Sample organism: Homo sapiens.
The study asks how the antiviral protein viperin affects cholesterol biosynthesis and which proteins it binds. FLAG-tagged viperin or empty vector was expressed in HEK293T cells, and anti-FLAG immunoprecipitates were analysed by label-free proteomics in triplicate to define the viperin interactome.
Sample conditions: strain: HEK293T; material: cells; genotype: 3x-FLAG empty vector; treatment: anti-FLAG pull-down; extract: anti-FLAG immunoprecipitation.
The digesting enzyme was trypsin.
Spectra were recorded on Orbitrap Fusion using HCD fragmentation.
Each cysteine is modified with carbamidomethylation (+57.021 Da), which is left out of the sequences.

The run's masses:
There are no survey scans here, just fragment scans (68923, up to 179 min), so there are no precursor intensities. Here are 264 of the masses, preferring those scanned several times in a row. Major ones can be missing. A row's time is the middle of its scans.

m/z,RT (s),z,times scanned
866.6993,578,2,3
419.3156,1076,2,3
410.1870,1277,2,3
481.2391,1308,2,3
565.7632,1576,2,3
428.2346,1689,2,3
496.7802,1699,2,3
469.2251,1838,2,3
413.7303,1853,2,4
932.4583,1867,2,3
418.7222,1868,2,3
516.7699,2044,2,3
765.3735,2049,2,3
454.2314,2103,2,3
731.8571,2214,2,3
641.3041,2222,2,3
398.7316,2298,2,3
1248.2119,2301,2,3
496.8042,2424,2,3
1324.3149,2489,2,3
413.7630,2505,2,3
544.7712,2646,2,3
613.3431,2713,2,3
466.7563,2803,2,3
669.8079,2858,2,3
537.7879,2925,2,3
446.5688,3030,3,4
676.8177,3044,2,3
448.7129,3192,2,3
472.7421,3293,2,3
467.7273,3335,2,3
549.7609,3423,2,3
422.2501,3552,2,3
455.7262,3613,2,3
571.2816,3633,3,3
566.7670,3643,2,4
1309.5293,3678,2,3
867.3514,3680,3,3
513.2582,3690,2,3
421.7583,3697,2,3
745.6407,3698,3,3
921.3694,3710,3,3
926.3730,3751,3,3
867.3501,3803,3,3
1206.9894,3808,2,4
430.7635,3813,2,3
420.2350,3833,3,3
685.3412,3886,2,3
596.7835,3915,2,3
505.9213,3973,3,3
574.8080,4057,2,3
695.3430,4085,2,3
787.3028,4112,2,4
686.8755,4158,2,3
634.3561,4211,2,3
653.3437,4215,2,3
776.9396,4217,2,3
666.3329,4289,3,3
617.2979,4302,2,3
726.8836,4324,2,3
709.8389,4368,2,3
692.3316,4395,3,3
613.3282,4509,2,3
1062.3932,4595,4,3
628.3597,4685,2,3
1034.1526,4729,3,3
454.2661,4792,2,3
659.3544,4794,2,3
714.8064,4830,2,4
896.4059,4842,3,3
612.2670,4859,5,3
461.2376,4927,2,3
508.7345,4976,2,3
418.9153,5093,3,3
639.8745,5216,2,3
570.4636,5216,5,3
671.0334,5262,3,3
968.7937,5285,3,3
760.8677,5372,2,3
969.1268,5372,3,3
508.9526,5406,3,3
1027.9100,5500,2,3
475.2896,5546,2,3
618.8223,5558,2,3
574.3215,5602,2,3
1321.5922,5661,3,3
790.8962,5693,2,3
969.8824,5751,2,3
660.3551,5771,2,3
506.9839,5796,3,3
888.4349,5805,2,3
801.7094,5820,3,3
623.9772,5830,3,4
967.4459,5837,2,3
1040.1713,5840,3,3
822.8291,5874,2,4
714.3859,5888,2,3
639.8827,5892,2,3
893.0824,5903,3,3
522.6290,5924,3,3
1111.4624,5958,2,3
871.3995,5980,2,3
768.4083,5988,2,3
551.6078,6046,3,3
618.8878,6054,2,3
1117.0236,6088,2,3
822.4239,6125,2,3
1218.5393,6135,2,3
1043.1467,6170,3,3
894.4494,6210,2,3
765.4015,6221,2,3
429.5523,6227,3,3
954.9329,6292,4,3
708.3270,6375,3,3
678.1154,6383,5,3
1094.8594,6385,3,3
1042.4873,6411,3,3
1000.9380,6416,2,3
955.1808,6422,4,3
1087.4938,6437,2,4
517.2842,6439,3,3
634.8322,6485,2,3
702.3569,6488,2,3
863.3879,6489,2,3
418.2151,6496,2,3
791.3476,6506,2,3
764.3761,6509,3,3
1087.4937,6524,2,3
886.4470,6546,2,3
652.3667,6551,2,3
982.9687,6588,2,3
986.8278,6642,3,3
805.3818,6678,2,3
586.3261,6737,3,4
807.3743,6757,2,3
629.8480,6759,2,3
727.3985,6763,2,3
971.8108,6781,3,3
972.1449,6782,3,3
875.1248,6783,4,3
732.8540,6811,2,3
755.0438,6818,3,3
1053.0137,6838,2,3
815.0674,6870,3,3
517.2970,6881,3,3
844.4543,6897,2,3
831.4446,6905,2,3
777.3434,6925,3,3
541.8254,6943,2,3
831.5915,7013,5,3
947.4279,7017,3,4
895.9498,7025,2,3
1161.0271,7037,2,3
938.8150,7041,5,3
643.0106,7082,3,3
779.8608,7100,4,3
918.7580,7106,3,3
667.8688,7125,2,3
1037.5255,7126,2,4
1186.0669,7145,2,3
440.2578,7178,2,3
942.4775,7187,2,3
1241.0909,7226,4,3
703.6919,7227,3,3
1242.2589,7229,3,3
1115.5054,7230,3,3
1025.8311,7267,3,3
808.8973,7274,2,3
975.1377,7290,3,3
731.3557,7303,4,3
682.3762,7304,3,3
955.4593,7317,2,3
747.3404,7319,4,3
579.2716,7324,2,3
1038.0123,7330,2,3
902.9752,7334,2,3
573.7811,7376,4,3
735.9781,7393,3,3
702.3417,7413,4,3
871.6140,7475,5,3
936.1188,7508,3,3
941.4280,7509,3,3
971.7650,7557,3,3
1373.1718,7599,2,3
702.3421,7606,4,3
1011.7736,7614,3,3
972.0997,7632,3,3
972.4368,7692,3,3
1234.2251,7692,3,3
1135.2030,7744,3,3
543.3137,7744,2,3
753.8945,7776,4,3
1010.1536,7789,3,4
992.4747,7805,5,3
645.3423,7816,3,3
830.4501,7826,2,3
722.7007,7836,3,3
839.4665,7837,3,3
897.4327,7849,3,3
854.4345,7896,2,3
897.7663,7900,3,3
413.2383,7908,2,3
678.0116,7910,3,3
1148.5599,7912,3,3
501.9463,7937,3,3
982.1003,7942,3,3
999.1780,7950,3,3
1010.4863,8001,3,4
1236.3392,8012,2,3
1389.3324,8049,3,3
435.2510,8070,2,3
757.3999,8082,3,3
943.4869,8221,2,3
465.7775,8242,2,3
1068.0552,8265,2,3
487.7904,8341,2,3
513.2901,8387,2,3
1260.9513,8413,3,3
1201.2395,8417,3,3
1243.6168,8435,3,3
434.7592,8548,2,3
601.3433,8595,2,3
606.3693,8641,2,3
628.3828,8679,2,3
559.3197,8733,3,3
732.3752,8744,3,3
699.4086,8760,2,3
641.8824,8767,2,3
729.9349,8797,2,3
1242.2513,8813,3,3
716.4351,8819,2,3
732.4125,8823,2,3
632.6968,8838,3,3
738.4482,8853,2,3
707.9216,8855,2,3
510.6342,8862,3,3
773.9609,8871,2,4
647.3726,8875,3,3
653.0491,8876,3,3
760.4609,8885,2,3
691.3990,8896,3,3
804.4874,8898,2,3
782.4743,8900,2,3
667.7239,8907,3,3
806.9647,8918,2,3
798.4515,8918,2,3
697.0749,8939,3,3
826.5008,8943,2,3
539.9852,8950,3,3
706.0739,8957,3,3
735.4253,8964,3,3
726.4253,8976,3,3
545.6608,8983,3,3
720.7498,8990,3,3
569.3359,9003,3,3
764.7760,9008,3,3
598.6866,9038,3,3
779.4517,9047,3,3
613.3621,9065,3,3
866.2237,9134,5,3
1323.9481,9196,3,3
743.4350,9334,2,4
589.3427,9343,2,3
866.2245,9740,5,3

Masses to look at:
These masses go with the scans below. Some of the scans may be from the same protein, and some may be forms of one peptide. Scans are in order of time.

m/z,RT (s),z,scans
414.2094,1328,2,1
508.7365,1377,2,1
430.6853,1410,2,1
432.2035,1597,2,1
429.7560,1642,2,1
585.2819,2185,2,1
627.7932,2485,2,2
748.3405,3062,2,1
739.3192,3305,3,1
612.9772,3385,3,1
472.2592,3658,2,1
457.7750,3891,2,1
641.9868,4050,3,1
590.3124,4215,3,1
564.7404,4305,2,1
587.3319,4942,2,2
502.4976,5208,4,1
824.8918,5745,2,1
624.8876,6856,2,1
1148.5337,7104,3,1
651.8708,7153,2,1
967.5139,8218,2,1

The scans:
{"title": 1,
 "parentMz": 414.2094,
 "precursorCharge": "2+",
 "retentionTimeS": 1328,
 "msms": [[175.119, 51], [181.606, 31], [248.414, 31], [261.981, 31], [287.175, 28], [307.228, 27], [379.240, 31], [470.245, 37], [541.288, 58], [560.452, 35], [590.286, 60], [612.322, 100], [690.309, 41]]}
Best hit: SQAAASHR (secure, 99%)
Peaks accounted for: y(6) (612.322) | y(5) (541.288) | y(1) (175.119) | y(4) (470.245)

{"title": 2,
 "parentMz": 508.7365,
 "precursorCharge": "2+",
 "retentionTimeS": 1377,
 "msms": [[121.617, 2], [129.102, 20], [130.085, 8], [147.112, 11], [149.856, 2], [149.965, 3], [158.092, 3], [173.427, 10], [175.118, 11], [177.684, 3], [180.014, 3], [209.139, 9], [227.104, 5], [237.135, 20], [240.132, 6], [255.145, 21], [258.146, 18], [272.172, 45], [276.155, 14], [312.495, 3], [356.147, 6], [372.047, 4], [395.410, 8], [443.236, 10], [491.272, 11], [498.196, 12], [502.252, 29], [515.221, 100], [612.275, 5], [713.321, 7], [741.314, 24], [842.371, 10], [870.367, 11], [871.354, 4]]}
Best hit: REGGDPEEK (secure, 99%)
Peaks accounted for: b(5) (515.221) | y(4) (502.252) | b(7) (741.314) | y(1)-H2O (129.102) | y(2)-H2O (258.146) | y(2) (276.155) | b(5)-NH3 (498.196) | y(1) (147.112) | b(8) (870.367) | y(1)-NH3 (130.085) | y(7)-H2O (713.321) | internal PEE (356.147) | b(6) (612.275) | internal PE (227.104)

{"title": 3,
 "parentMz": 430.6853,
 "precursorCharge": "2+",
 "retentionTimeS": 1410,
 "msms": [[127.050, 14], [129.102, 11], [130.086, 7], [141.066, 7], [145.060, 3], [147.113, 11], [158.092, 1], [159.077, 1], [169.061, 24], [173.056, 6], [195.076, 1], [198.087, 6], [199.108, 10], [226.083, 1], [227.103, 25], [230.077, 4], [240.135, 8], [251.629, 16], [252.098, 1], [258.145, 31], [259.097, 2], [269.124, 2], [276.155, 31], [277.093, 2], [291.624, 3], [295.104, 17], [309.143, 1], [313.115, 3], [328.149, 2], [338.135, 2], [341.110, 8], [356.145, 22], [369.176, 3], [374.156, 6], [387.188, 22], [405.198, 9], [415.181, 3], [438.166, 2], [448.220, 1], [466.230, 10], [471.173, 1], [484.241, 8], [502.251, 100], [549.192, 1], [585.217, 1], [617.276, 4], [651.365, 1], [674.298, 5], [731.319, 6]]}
Relative to scan 2, the neutral mass is about 156.10 Da lighter. Shared peaks include scan 2's y(1), y(2) and y(4). Shifted by that mass: scan 2's b(7) to 585.217 (b(6) here).
Best hit: EGGDPEEK (secure, 99%)
Peaks accounted for: y(4) (502.251) | y(2) (276.155) | y(2)-H2O (258.145) | internal PE (227.103) | b(2)-H2O (169.061) | internal PEE (356.145) | y(3)-H2O (387.188) | y(4)^2 (251.629) | y(1)-H2O (129.102) | y(1) (147.113) | internal PE-CO (199.108) | y(3) (405.198) | b(4)-H2O (341.110) | y(4)-H2O (484.241) | y(1)-NH3 (130.086) | internal GD (173.056) | y(7) (731.319) | y(6) (674.298) | internal GGD (230.077) | y(5) (617.276) | internal GD-CO (145.060) | internal PEE-H2O (338.135) | b(5)-H2O (438.166) | b(6) (585.217) | a(2) (159.077) | y(5)^2 (309.143) | b(3)-H2O (226.083) | internal DPEE (471.173)

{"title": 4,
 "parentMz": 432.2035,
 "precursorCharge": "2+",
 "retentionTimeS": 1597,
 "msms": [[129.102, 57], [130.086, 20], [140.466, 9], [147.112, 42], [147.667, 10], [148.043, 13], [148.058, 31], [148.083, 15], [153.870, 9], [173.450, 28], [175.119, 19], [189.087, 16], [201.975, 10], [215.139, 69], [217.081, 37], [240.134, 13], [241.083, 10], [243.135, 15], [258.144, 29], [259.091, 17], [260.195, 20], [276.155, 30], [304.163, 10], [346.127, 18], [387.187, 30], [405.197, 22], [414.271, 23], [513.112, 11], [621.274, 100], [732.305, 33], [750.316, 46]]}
Best hit: LESEEEK (secure, 98%)
Peaks accounted for: y(5) (621.274) | a(2) (215.139) | y(1)-H2O (129.102) | y(6) (750.316) | y(1) (147.112) | internal ES (217.081) | y(6)-H2O (732.305) | y(3)-H2O (387.187) | y(2) (276.155) | y(2)-H2O (258.144) | y(3) (405.197) | y(1)-NH3 (130.086) | internal ESE (346.127) | internal EE (259.091) | internal ES-CO (189.087) | b(2) (243.135) | internal EE-H2O (241.083)

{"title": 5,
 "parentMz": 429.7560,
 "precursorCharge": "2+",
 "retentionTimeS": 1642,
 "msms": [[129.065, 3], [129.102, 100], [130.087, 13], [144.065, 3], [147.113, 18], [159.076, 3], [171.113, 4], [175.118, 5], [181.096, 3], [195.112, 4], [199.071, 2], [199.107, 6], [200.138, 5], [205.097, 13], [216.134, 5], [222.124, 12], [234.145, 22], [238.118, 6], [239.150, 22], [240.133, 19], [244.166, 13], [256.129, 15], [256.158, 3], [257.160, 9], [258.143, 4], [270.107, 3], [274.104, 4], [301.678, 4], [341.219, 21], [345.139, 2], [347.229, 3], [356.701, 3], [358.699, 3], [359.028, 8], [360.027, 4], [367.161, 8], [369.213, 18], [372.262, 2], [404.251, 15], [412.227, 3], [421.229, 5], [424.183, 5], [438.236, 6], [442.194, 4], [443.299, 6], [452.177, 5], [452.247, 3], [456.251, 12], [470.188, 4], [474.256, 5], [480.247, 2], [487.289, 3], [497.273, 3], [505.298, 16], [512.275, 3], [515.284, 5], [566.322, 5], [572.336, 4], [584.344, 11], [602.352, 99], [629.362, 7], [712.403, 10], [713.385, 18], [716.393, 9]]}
Best hit: KQPTGLSK (secure, 99%)
Peaks accounted for: y(1)-H2O (129.102) | y(6) (602.352) | b(2)-H2O (239.150) | y(2) (234.145) | b(2)-NH3 (240.133) | y(7)-NH3 (713.385) | internal PTGL (369.213) | y(1) (147.113) | y(5) (505.298) | internal PTG (256.129) | y(4) (404.251) | y(1)-NH3 (130.087) | y(6)-H2O (584.344) | b(7) (712.403) | b(2) (257.160) | internal PT (199.107) | internal PTG-H2O (238.118) | b(4)-NH3 (438.236) | y(2)-H2O (216.134) | internal GL (171.113) | internal GLS (258.143) | y(6)^2 (301.678) | y(3) (347.229) | y(5)-H2O (487.289) | internal PT-H2O (181.096) | internal TG (159.076) | b(7)^2 (356.701)

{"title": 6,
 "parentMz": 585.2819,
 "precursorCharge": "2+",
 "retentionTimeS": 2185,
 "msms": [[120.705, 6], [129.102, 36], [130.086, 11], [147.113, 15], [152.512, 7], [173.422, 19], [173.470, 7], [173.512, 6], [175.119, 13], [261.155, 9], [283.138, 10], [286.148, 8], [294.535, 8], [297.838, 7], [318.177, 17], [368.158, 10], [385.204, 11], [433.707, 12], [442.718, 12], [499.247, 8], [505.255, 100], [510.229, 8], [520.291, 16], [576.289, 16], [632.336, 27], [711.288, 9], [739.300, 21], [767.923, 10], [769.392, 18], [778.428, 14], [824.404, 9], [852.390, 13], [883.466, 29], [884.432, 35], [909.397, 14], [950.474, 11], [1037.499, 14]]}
Best hit: DGIDHSNIGNK (secure, 99%)
Peaks accounted for: y(1)-H2O (129.102) | y(8) (884.432) | y(6) (632.336) | b(7) (739.300) | y(7) (769.392) | y(3) (318.177) | y(1) (147.113) | b(9) (909.397) | y(10)-NH3 (1037.499) | b(8) (852.390) | y(8)^2 (442.718) | y(8)-H2O^2 (433.707) | y(7)^2 (385.204) | y(1)-NH3 (130.086) | y(2) (261.155) | y(9)^2 (499.247)

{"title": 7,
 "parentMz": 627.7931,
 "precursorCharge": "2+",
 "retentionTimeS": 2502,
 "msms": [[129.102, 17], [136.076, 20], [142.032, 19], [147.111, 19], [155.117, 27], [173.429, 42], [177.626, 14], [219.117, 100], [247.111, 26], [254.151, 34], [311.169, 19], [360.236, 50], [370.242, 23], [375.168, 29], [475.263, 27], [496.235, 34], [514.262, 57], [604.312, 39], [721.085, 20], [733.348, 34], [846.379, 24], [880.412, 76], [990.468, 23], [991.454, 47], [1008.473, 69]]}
Best hit: M[+15.9949]VQFEEN[+0.9840]GRK (secure, 99%)
Peaks accounted for: a(2) (219.117) | y(7) (880.412) | y(8) (1008.473) | y(3) (360.236) | y(8)-NH3 (991.454) | y(5) (604.312) | y(6) (733.348) | y(8)-NH3^2 (496.235) | b(3) (375.168) | y(4) (475.263) | b(2) (247.111) | y(8)-H2O (990.468) | b(3)-CH4SO (311.169) | y(1) (147.111) | y(1)-H2O (129.102)

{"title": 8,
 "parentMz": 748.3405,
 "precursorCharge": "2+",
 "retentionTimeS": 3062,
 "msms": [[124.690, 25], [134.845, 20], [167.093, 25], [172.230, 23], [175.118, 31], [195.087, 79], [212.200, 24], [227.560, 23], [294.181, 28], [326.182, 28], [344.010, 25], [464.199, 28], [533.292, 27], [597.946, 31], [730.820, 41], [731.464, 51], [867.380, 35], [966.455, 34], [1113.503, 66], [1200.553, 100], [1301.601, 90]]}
Best hit: GHTSFVNSCYPAR (secure, 99%)
Peaks accounted for: y(10) (1200.553) | y(11) (1301.601) | b(2) (195.087) | y(9) (1113.503) | y(7) (867.380) | y(8) (966.455) | y(1) (175.118) | y(3)-NH3 (326.182) | a(2) (167.093)

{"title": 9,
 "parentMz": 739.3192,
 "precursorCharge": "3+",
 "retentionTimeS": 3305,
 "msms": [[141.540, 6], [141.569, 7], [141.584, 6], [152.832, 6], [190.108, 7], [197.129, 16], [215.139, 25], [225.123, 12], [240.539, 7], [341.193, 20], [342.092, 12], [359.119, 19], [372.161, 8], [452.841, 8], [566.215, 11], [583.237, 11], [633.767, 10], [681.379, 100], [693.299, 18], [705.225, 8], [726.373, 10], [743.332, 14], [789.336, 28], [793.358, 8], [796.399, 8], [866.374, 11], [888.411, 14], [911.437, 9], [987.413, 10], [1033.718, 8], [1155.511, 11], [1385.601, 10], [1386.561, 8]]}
Best hit: ELDQDMVTEDEDDPGSHKR (probable, 90%)
Peaks accounted for: y(6) (681.379) | a(2) (215.139) | y(6)^2 (341.193) | internal DQD (359.119) | y(12)^2 (693.299) | b(2)-H2O (225.123) | b(5)-H2O (583.237) | y(10) (1155.511) | y(12) (1385.601) | y(11)-H2O^2 (633.767) | y(17)^2 (987.413) | y(8) (911.437) | y(7) (796.399)

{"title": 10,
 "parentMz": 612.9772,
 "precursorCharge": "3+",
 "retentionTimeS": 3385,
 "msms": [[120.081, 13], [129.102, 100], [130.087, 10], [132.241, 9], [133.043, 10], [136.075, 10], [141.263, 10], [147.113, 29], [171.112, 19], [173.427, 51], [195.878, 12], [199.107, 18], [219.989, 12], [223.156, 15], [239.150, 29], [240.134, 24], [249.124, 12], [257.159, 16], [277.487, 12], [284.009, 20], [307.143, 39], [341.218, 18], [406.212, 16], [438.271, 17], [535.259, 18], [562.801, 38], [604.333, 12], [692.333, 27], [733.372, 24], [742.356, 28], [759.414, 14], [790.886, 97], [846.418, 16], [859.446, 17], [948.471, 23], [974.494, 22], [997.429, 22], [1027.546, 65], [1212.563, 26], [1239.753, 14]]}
Compared with scan 5, this peptide measures about 978.41 Da heavier. Shared peaks include scan 5's b(2) and y(1). Shifted by that mass, divided by the ion's charge: that scan's y(2) to 1212.563 (y(10) here), y(6)^2 to 790.886 (y(14)^2 here).
Best hit: KQPTGLSKEDFAEVCK (secure, 99%)
Peaks accounted for: y(1)-H2O (129.102) | y(14)^2 (790.886) | y(2) (307.143) | b(2)-H2O (239.150) | y(1) (147.113) | y(13)^2 (742.356) | y(10) (1212.563) | b(2)-NH3 (240.134) | y(8) (997.429) | y(4) (535.259) | b(2) (257.159) | y(3) (406.212) | b(2)-H2O^2 (120.081) | imm C(cam) (133.043) | y(1)-NH3 (130.087)

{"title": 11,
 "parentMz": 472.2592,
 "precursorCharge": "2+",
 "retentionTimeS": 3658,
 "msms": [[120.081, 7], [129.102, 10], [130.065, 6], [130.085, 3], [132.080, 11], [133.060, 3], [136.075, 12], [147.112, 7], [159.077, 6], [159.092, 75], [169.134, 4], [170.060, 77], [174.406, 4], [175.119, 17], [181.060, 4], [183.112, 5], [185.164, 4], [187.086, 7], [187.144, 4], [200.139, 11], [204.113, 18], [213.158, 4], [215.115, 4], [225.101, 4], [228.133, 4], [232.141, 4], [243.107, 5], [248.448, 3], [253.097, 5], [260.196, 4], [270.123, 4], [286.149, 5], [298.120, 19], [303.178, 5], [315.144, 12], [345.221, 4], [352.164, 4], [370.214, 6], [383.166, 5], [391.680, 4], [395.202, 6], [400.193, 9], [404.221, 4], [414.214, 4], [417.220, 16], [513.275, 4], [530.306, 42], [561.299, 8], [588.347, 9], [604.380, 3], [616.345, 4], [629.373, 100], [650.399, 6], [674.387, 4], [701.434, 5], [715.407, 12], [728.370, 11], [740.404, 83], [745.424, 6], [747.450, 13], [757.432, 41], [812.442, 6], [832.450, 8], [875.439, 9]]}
Best hit: WQVINQR (secure, 99%)
Peaks accounted for: y(5) (629.373) | y(6)-NH3 (740.404) | imm W (159.092) | y(4) (530.306) | y(6) (757.432) | b(2)-NH3 (298.120) | y(1) (175.119) | y(3) (417.220) | b(2) (315.144) | internal QV-CO (200.139) | y(3)-NH3 (400.193) | y(2)-NH3 (286.149) | y(2) (303.178) | internal NQ (243.107) | internal VI-CO (185.164) | internal VI (213.158) | b(3) (414.214) | internal QV (228.133) | internal NQ-CO (215.115) | y(4)-NH3 (513.275)

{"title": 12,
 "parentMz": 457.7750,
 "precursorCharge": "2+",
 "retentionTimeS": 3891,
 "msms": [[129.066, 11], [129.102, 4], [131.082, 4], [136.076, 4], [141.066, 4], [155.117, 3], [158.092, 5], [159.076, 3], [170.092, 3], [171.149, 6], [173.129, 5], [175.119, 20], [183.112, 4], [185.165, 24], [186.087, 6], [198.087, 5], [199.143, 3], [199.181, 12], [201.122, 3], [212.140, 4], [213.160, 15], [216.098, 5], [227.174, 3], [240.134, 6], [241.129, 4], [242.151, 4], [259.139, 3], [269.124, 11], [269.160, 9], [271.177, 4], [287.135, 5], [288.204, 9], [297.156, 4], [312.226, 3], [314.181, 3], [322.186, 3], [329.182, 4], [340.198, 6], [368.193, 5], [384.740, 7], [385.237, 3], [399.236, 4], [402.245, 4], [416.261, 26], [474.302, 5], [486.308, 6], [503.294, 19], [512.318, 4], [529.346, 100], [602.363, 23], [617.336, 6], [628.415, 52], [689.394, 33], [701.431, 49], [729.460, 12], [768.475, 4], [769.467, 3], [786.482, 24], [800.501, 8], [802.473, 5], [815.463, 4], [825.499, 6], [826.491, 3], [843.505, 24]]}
Best hit: QASVIIQR (favoured, 80%); QASVIQIR (outside chance, 15%)
Two adjacent residues could be the other way round.
Fragments explained for the leading candidate: y(4) (529.346) | y(5) (628.415) | y(3) (416.261) | internal VI-CO (185.165) | y(7) (786.482) | y(1) (175.119) | internal VI (213.160) | internal II-CO (199.181) | b(3)-H2O (269.124) | y(7)-H2O^2 (384.740) | b(4)-H2O (368.193) | b(3) (287.135) | y(1)-NH3 (158.092) | internal IQ (242.151) | y(4)-NH3 (512.318) | y(3)-NH3 (399.236) | y(7)-H2O (768.475) | internal AS-CO (131.082) | internal AS-H2O (141.066) | internal AS (159.076) | a(3) (259.139) | internal II (227.174)

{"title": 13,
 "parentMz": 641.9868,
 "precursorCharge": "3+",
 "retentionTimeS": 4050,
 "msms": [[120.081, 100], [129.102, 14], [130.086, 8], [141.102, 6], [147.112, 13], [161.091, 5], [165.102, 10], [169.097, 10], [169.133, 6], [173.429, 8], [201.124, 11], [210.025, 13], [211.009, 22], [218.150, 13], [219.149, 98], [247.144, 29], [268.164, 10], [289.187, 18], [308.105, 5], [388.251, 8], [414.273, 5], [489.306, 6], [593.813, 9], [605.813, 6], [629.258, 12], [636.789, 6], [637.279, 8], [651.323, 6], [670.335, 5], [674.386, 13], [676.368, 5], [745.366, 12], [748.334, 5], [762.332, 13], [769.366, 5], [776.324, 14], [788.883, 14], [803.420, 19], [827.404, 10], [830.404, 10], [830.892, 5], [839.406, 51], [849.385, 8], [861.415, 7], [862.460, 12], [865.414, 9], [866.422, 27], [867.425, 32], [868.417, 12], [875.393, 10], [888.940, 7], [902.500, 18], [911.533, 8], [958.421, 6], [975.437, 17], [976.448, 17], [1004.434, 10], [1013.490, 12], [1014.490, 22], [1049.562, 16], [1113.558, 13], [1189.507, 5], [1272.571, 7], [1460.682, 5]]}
Best hit: FVTSTSDHFVEGQTVAAK (secure, 99%)
Peaks accounted for: imm F (120.081) | a(2) (219.149) | y(16)^2 (839.406) | b(2) (247.144) | y(8) (803.420) | y(9) (902.500) | y(3) (289.187) | y(10) (1049.562) | y(1)-H2O (129.102) | y(15)^2 (788.883) | y(1) (147.112) | y(2) (218.150) | y(7) (674.386) | y(14)^2 (745.366) | y(2)-NH3 (201.124) | y(16)-H2O^2 (830.404) | b(8) (875.393) | y(11)^2 (593.813) | y(1)-NH3 (130.086) | y(4) (388.251) | y(17)^2 (888.940) | y(5) (489.306) | y(12)^2 (651.323) | y(16)-NH3^2 (830.892)

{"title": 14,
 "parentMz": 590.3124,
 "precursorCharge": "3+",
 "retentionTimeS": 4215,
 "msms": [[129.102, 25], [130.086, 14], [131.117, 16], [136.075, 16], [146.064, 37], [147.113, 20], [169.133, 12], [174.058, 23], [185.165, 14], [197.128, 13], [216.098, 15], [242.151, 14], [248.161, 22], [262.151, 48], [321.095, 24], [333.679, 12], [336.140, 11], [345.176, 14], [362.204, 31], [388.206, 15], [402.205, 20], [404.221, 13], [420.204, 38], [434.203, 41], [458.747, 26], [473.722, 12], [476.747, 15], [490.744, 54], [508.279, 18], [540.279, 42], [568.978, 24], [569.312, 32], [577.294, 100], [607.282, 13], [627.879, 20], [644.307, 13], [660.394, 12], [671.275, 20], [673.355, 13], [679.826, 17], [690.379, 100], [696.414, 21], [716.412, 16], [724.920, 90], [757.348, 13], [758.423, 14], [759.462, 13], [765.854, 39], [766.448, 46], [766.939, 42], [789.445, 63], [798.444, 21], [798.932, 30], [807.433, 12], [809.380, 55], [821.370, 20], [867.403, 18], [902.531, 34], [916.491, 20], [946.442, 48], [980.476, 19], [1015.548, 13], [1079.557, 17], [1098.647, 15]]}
Best hit: [+42.0106]-MM[+15.9949]GHRPVLVLSQNTK (probable, 95%)
Peaks accounted for: y(5) (577.294) | y(6) (690.379) | y(13)^2 (724.920) | y(7) (789.445) | b(8)^2 (490.744) | b(9)^2 (540.279) | b(7)^2 (434.203) | a(1) (146.064) | y(8) (902.531) | precursor-CH4SO^3+i (569.312) | y(3) (362.204) | y(1)-H2O (129.102) | precursor-CH4SO^3 (568.978) | b(2) (321.095) | b(1) (174.058) | y(2) (248.161) | y(12)^2 (696.414) | y(14)^2 (798.444) | b(5) (671.275) | y(1) (147.113) | y(11)^2 (627.879) | b(8) (980.476) | b(7) (867.403) | b(9) (1079.557) | y(13)-NH3^2 (716.412) | y(10) (1098.647) | internal SQ (216.098) | y(1)-NH3 (130.086) | y(3)-NH3 (345.176) | b(9)-CH4SO (1015.548) | y(6)-NH3 (673.355) | internal PV (197.128) | internal PV-CO (169.133) | b(5)^2 (336.140)

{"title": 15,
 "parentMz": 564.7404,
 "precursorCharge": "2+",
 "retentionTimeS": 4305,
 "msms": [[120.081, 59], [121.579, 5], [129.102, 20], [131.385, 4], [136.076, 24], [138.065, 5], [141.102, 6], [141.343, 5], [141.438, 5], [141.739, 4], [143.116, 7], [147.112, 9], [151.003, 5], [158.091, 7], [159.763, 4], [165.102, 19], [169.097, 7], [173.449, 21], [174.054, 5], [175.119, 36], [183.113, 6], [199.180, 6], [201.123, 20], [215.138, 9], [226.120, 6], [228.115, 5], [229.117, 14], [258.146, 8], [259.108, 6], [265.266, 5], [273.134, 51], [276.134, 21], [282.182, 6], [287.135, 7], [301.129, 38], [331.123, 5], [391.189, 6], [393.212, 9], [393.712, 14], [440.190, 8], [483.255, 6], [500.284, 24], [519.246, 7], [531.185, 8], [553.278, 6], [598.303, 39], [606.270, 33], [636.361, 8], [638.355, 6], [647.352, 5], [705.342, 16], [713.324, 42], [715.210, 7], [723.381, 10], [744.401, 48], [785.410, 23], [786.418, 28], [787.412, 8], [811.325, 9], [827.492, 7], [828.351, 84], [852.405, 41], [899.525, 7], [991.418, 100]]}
Best hit: HYDDFFER (secure, 99%)
Peaks accounted for: y(7) (991.418) | y(6) (828.351) | imm F (120.081) | a(2) (273.134) | y(5) (713.324) | y(4) (598.303) | b(2) (301.129) | y(1) (175.119) | imm Y (136.076) | y(6)-NH3 (811.325) | b(4) (531.185) | y(1)-NH3 (158.091) | y(2)-NH3 (287.135)

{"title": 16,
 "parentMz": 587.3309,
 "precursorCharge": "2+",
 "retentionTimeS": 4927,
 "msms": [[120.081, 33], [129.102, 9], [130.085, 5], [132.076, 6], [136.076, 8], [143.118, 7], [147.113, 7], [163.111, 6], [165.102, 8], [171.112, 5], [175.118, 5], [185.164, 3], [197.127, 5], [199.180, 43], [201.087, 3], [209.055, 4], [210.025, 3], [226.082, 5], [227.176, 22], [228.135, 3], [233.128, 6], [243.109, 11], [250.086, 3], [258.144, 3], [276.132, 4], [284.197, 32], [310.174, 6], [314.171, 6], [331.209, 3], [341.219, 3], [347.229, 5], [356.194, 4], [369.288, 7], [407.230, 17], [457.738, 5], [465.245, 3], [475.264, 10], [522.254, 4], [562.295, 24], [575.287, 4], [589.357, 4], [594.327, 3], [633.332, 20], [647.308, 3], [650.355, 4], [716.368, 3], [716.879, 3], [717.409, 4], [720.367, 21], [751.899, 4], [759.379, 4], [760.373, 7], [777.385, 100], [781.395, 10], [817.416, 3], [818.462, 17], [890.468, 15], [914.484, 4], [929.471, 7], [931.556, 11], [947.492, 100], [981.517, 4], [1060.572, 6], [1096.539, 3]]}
Best hit: LLGLGSASGSVGR (secure, 99%)
Peaks accounted for: y(11) (947.492) | y(9) (777.385) | a(2) (199.180) | b(3) (284.197) | y(6) (562.295) | b(2) (227.176) | y(8) (720.367) | y(7) (633.332) | y(10) (890.468) | y(5) (475.264) | internal LG-CO (143.118) | y(12) (1060.572) | y(1) (175.118) | internal LG (171.112) | y(9)-H2O (759.379) | y(11)-H2O^2 (465.245) | internal GLG (228.135) | internal LGLG (341.219) | internal LGS (258.144) | y(3) (331.209)

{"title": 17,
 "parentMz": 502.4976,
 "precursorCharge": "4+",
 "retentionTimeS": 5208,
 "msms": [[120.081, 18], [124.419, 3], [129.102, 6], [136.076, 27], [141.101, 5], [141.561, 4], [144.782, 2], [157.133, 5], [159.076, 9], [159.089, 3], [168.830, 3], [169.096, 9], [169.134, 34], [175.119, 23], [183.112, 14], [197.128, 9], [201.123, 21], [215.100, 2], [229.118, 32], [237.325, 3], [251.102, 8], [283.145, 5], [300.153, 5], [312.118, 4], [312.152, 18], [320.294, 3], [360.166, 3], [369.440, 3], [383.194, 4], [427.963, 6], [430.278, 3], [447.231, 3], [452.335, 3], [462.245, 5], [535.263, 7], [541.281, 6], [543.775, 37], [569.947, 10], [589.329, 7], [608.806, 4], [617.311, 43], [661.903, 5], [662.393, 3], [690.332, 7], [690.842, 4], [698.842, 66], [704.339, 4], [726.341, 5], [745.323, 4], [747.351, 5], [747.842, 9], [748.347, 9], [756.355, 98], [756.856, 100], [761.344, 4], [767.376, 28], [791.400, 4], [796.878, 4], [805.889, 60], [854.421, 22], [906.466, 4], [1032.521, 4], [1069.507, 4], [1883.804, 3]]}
Best hit: LDAPVDYFYRPETQHR (secure, 99%)
Peaks accounted for: y(11)^2+i (756.856) | y(11)^2 (756.355) | y(10)^2 (698.842) | y(12)^2 (805.889) | y(9)^2 (617.311) | y(8)^2 (543.775) | internal PV-CO (169.134) | b(2) (229.118) | y(6) (767.376) | imm Y (136.076) | y(1) (175.119) | y(13)^2 (854.421) | a(2) (201.123) | imm F (120.081) | y(13)^3 (569.947) | internal AP (169.096) | y(11)-NH3^2+i (748.347) | y(11)-NH3^2 (747.842) | internal PV (197.128) | y(10)-NH3^2 (690.332) | y(8)-NH3^2 (535.263) | y(4) (541.281) | b(3) (300.153) | y(7)^2 (462.245) | internal AP-CO (141.101) | y(11)-H2O^2 (747.351) | internal DAPV (383.194) | y(12)-H2O^2 (796.878) | y(8)-NH3 (1069.507) | internal VD (215.100)

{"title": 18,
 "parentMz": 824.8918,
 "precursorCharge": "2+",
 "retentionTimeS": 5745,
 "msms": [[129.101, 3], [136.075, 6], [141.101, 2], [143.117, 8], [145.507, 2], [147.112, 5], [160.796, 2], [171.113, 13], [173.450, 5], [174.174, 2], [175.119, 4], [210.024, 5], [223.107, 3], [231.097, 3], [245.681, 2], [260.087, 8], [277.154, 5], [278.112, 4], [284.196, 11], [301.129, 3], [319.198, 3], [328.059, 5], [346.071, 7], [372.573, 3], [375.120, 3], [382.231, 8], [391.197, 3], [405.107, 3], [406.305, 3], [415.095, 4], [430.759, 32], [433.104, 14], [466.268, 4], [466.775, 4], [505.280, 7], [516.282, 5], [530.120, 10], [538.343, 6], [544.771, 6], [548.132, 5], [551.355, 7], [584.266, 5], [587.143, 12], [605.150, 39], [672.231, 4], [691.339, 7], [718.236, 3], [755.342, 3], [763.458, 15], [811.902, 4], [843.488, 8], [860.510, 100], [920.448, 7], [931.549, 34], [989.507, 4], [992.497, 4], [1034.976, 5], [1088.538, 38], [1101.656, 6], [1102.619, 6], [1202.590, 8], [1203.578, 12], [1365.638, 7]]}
Best hit: unidentified
Seems to contain ions of: AVIYNPATQADWTAK (2+), giving y(1) (147.112) | b(2) (171.113) | b(3) (284.196) | y(3) (319.198) | y(4) (505.280) | y(6) (691.339) | y(8) (920.448) | y(10) (1088.538) | y(12) (1365.638)

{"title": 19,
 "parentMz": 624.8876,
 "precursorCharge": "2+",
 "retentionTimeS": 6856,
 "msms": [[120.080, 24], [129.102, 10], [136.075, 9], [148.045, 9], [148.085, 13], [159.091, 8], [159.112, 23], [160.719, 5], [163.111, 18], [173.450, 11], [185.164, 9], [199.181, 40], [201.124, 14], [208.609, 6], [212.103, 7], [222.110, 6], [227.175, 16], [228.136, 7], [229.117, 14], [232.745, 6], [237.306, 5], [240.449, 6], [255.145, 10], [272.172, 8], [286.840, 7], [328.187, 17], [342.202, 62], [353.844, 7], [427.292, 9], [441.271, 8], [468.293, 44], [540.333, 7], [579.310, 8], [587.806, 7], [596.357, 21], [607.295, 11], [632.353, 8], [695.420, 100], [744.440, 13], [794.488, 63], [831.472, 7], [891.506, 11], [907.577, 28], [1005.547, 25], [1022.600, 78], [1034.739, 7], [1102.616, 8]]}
Best hit: LLDLVVQPVPR (secure, 99%)
Peaks accounted for: y(6) (695.420) | y(9) (1022.600) | y(7) (794.488) | b(3) (342.202) | y(4) (468.293) | a(2) (199.181) | y(8) (907.577) | y(5) (596.357) | internal DLV (328.187) | b(2) (227.175) | internal LD (229.117) | internal LD-CO (201.124) | y(2)-NH3 (255.145) | y(2) (272.172) | internal LDLV (441.271) | internal VQ (228.136)

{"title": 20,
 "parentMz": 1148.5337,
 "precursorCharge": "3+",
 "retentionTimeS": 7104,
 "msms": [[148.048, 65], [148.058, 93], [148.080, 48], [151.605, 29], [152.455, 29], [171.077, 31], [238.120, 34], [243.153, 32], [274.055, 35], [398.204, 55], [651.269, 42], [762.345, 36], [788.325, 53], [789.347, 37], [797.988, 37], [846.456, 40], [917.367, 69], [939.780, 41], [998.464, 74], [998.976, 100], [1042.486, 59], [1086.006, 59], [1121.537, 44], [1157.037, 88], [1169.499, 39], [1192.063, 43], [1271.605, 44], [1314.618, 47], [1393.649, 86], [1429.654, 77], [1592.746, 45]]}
Best hit: unassigned

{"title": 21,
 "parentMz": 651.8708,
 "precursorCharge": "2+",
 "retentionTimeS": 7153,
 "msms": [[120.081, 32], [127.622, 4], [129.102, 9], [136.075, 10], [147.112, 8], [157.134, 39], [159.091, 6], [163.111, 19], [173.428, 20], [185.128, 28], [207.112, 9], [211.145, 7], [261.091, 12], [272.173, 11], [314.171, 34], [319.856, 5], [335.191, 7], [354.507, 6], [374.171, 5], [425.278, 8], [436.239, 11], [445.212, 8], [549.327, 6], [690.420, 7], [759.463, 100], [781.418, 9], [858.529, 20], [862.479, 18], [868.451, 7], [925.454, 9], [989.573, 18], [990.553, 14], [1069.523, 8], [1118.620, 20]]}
Best hit: ALEMVPLLTSTK (secure, 99%)
Peaks accounted for: y(7) (759.463) | a(2) (157.134) | b(3) (314.171) | b(2) (185.128) | y(10) (1118.620) | y(8) (858.529) | y(9) (989.573) | internal EM (261.091) | y(4) (436.239) | y(1)-H2O (129.102) | y(1) (147.112) | internal PLLT (425.278) | b(4) (445.212) | internal PL (211.145) | y(3) (335.191) | y(5) (549.327) | internal LEM (374.171)

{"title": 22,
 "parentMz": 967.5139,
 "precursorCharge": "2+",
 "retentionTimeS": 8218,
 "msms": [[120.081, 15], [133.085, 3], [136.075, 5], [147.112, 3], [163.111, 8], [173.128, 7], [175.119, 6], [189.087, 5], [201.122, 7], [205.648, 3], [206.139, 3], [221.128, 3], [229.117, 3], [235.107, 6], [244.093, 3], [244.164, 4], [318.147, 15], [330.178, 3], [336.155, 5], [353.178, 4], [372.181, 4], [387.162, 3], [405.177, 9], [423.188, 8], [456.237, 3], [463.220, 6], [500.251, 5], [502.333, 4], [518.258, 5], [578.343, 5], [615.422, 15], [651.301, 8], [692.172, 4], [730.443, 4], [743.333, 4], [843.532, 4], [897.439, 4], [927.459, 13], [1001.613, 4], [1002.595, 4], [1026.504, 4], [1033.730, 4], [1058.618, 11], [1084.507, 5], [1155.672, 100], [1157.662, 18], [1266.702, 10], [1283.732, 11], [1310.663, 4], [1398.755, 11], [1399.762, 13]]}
Best hit: STFSLDQPGGTLDLTLIR (secure, 99%)
Peaks accounted for: y(11) (1155.672) | y(5) (615.422) | b(3)-H2O (318.147) | imm F (120.081) | y(13)+i (1399.762) | y(10) (1058.618) | y(13) (1398.755) | y(12) (1283.732) | y(12)-NH3 (1266.702) | b(4)-H2O (405.177) | b(4) (423.188) | b(6) (651.301) | internal SL-CO (173.128) | internal SL (201.122) | internal FS (235.107) | internal FSLD (463.220) | y(1) (175.119) | b(5)-H2O (518.258) | b(2) (189.087) | b(3) (336.155) | y(11)^2 (578.343) | y(4) (502.333) | y(9) (1001.613) | y(7) (843.532) | y(6) (730.443) | internal LD (229.117) | internal DQ (244.093)

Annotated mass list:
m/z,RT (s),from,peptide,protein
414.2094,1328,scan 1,SQAAASHR,PDCD11
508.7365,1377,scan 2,REGGDPEEK,MMTAG2
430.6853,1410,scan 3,EGGDPEEK,MMTAG2
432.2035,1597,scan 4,LESEEEK,RBM5
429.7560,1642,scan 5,KQPTGLSK,MMTAG2
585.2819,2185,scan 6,DGIDHSNIGNK,RBM5
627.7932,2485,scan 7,M[+15.9949]VQFEEN[+0.9840]GRK,CCT3
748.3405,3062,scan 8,GHTSFVNSCYPAR,SNRNP40
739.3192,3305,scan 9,ELDQDMVTEDEDDPGSHKR,BAZ1A
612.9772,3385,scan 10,KQPTGLSKEDFAEVCK,MMTAG2
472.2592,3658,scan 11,WQVINQR,XPO5
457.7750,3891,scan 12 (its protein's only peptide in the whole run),QASVIIQR (uncertain),"MYO9A, if the peptide is right (rests on one peptide)"
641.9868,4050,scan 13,FVTSTSDHFVEGQTVAAK,PDCD11
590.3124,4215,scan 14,[+42.0106]-MM[+15.9949]GHRPVLVLSQNTK,CCT3
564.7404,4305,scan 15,HYDDFFER,BAZ1A
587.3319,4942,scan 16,LLGLGSASGSVGR,MMTAG2
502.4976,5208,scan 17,LDAPVDYFYRPETQHR,GTF3C5
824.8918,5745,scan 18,unlabelled,-
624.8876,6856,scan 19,LLDLVVQPVPR,AHCTF1
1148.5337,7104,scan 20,unlabelled,-
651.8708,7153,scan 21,ALEMVPLLTSTK,KNTC1
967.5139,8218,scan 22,STFSLDQPGGTLDLTLIR,TRIM28

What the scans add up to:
- Scans 1 and 13: 2 peptides of Protein RRP5 homolog (PDCD11, Q14690). These scans cover residues 765-782 and 1739-1746 of its 1871 residues.
- Scans 2, 3, 5, 10 and 16: 5 peptides of Multiple myeloma tumor-associated protein 2 (MMTAG2, Q9BU76). These scans cover residues 89-113 and 118-130 of its 263 residues.
- Scans 4 and 6: 2 peptides of RNA-binding protein 5 (RBM5, P52756). These scans cover residues 634-640 and 739-749 of its 815 residues.
- Scans 7 and 14: 2 peptides of T-complex protein 1 subunit gamma (CCT3, P49368). These scans cover residues 1-15 and 182-191 of its 545 residues.
- Scans 9 and 15: 2 peptides of Bromodomain adjacent to zinc finger domain protein 1A (BAZ1A, Q9NRL2). These scans cover residues 36-43 and 724-742 of its 1556 residues.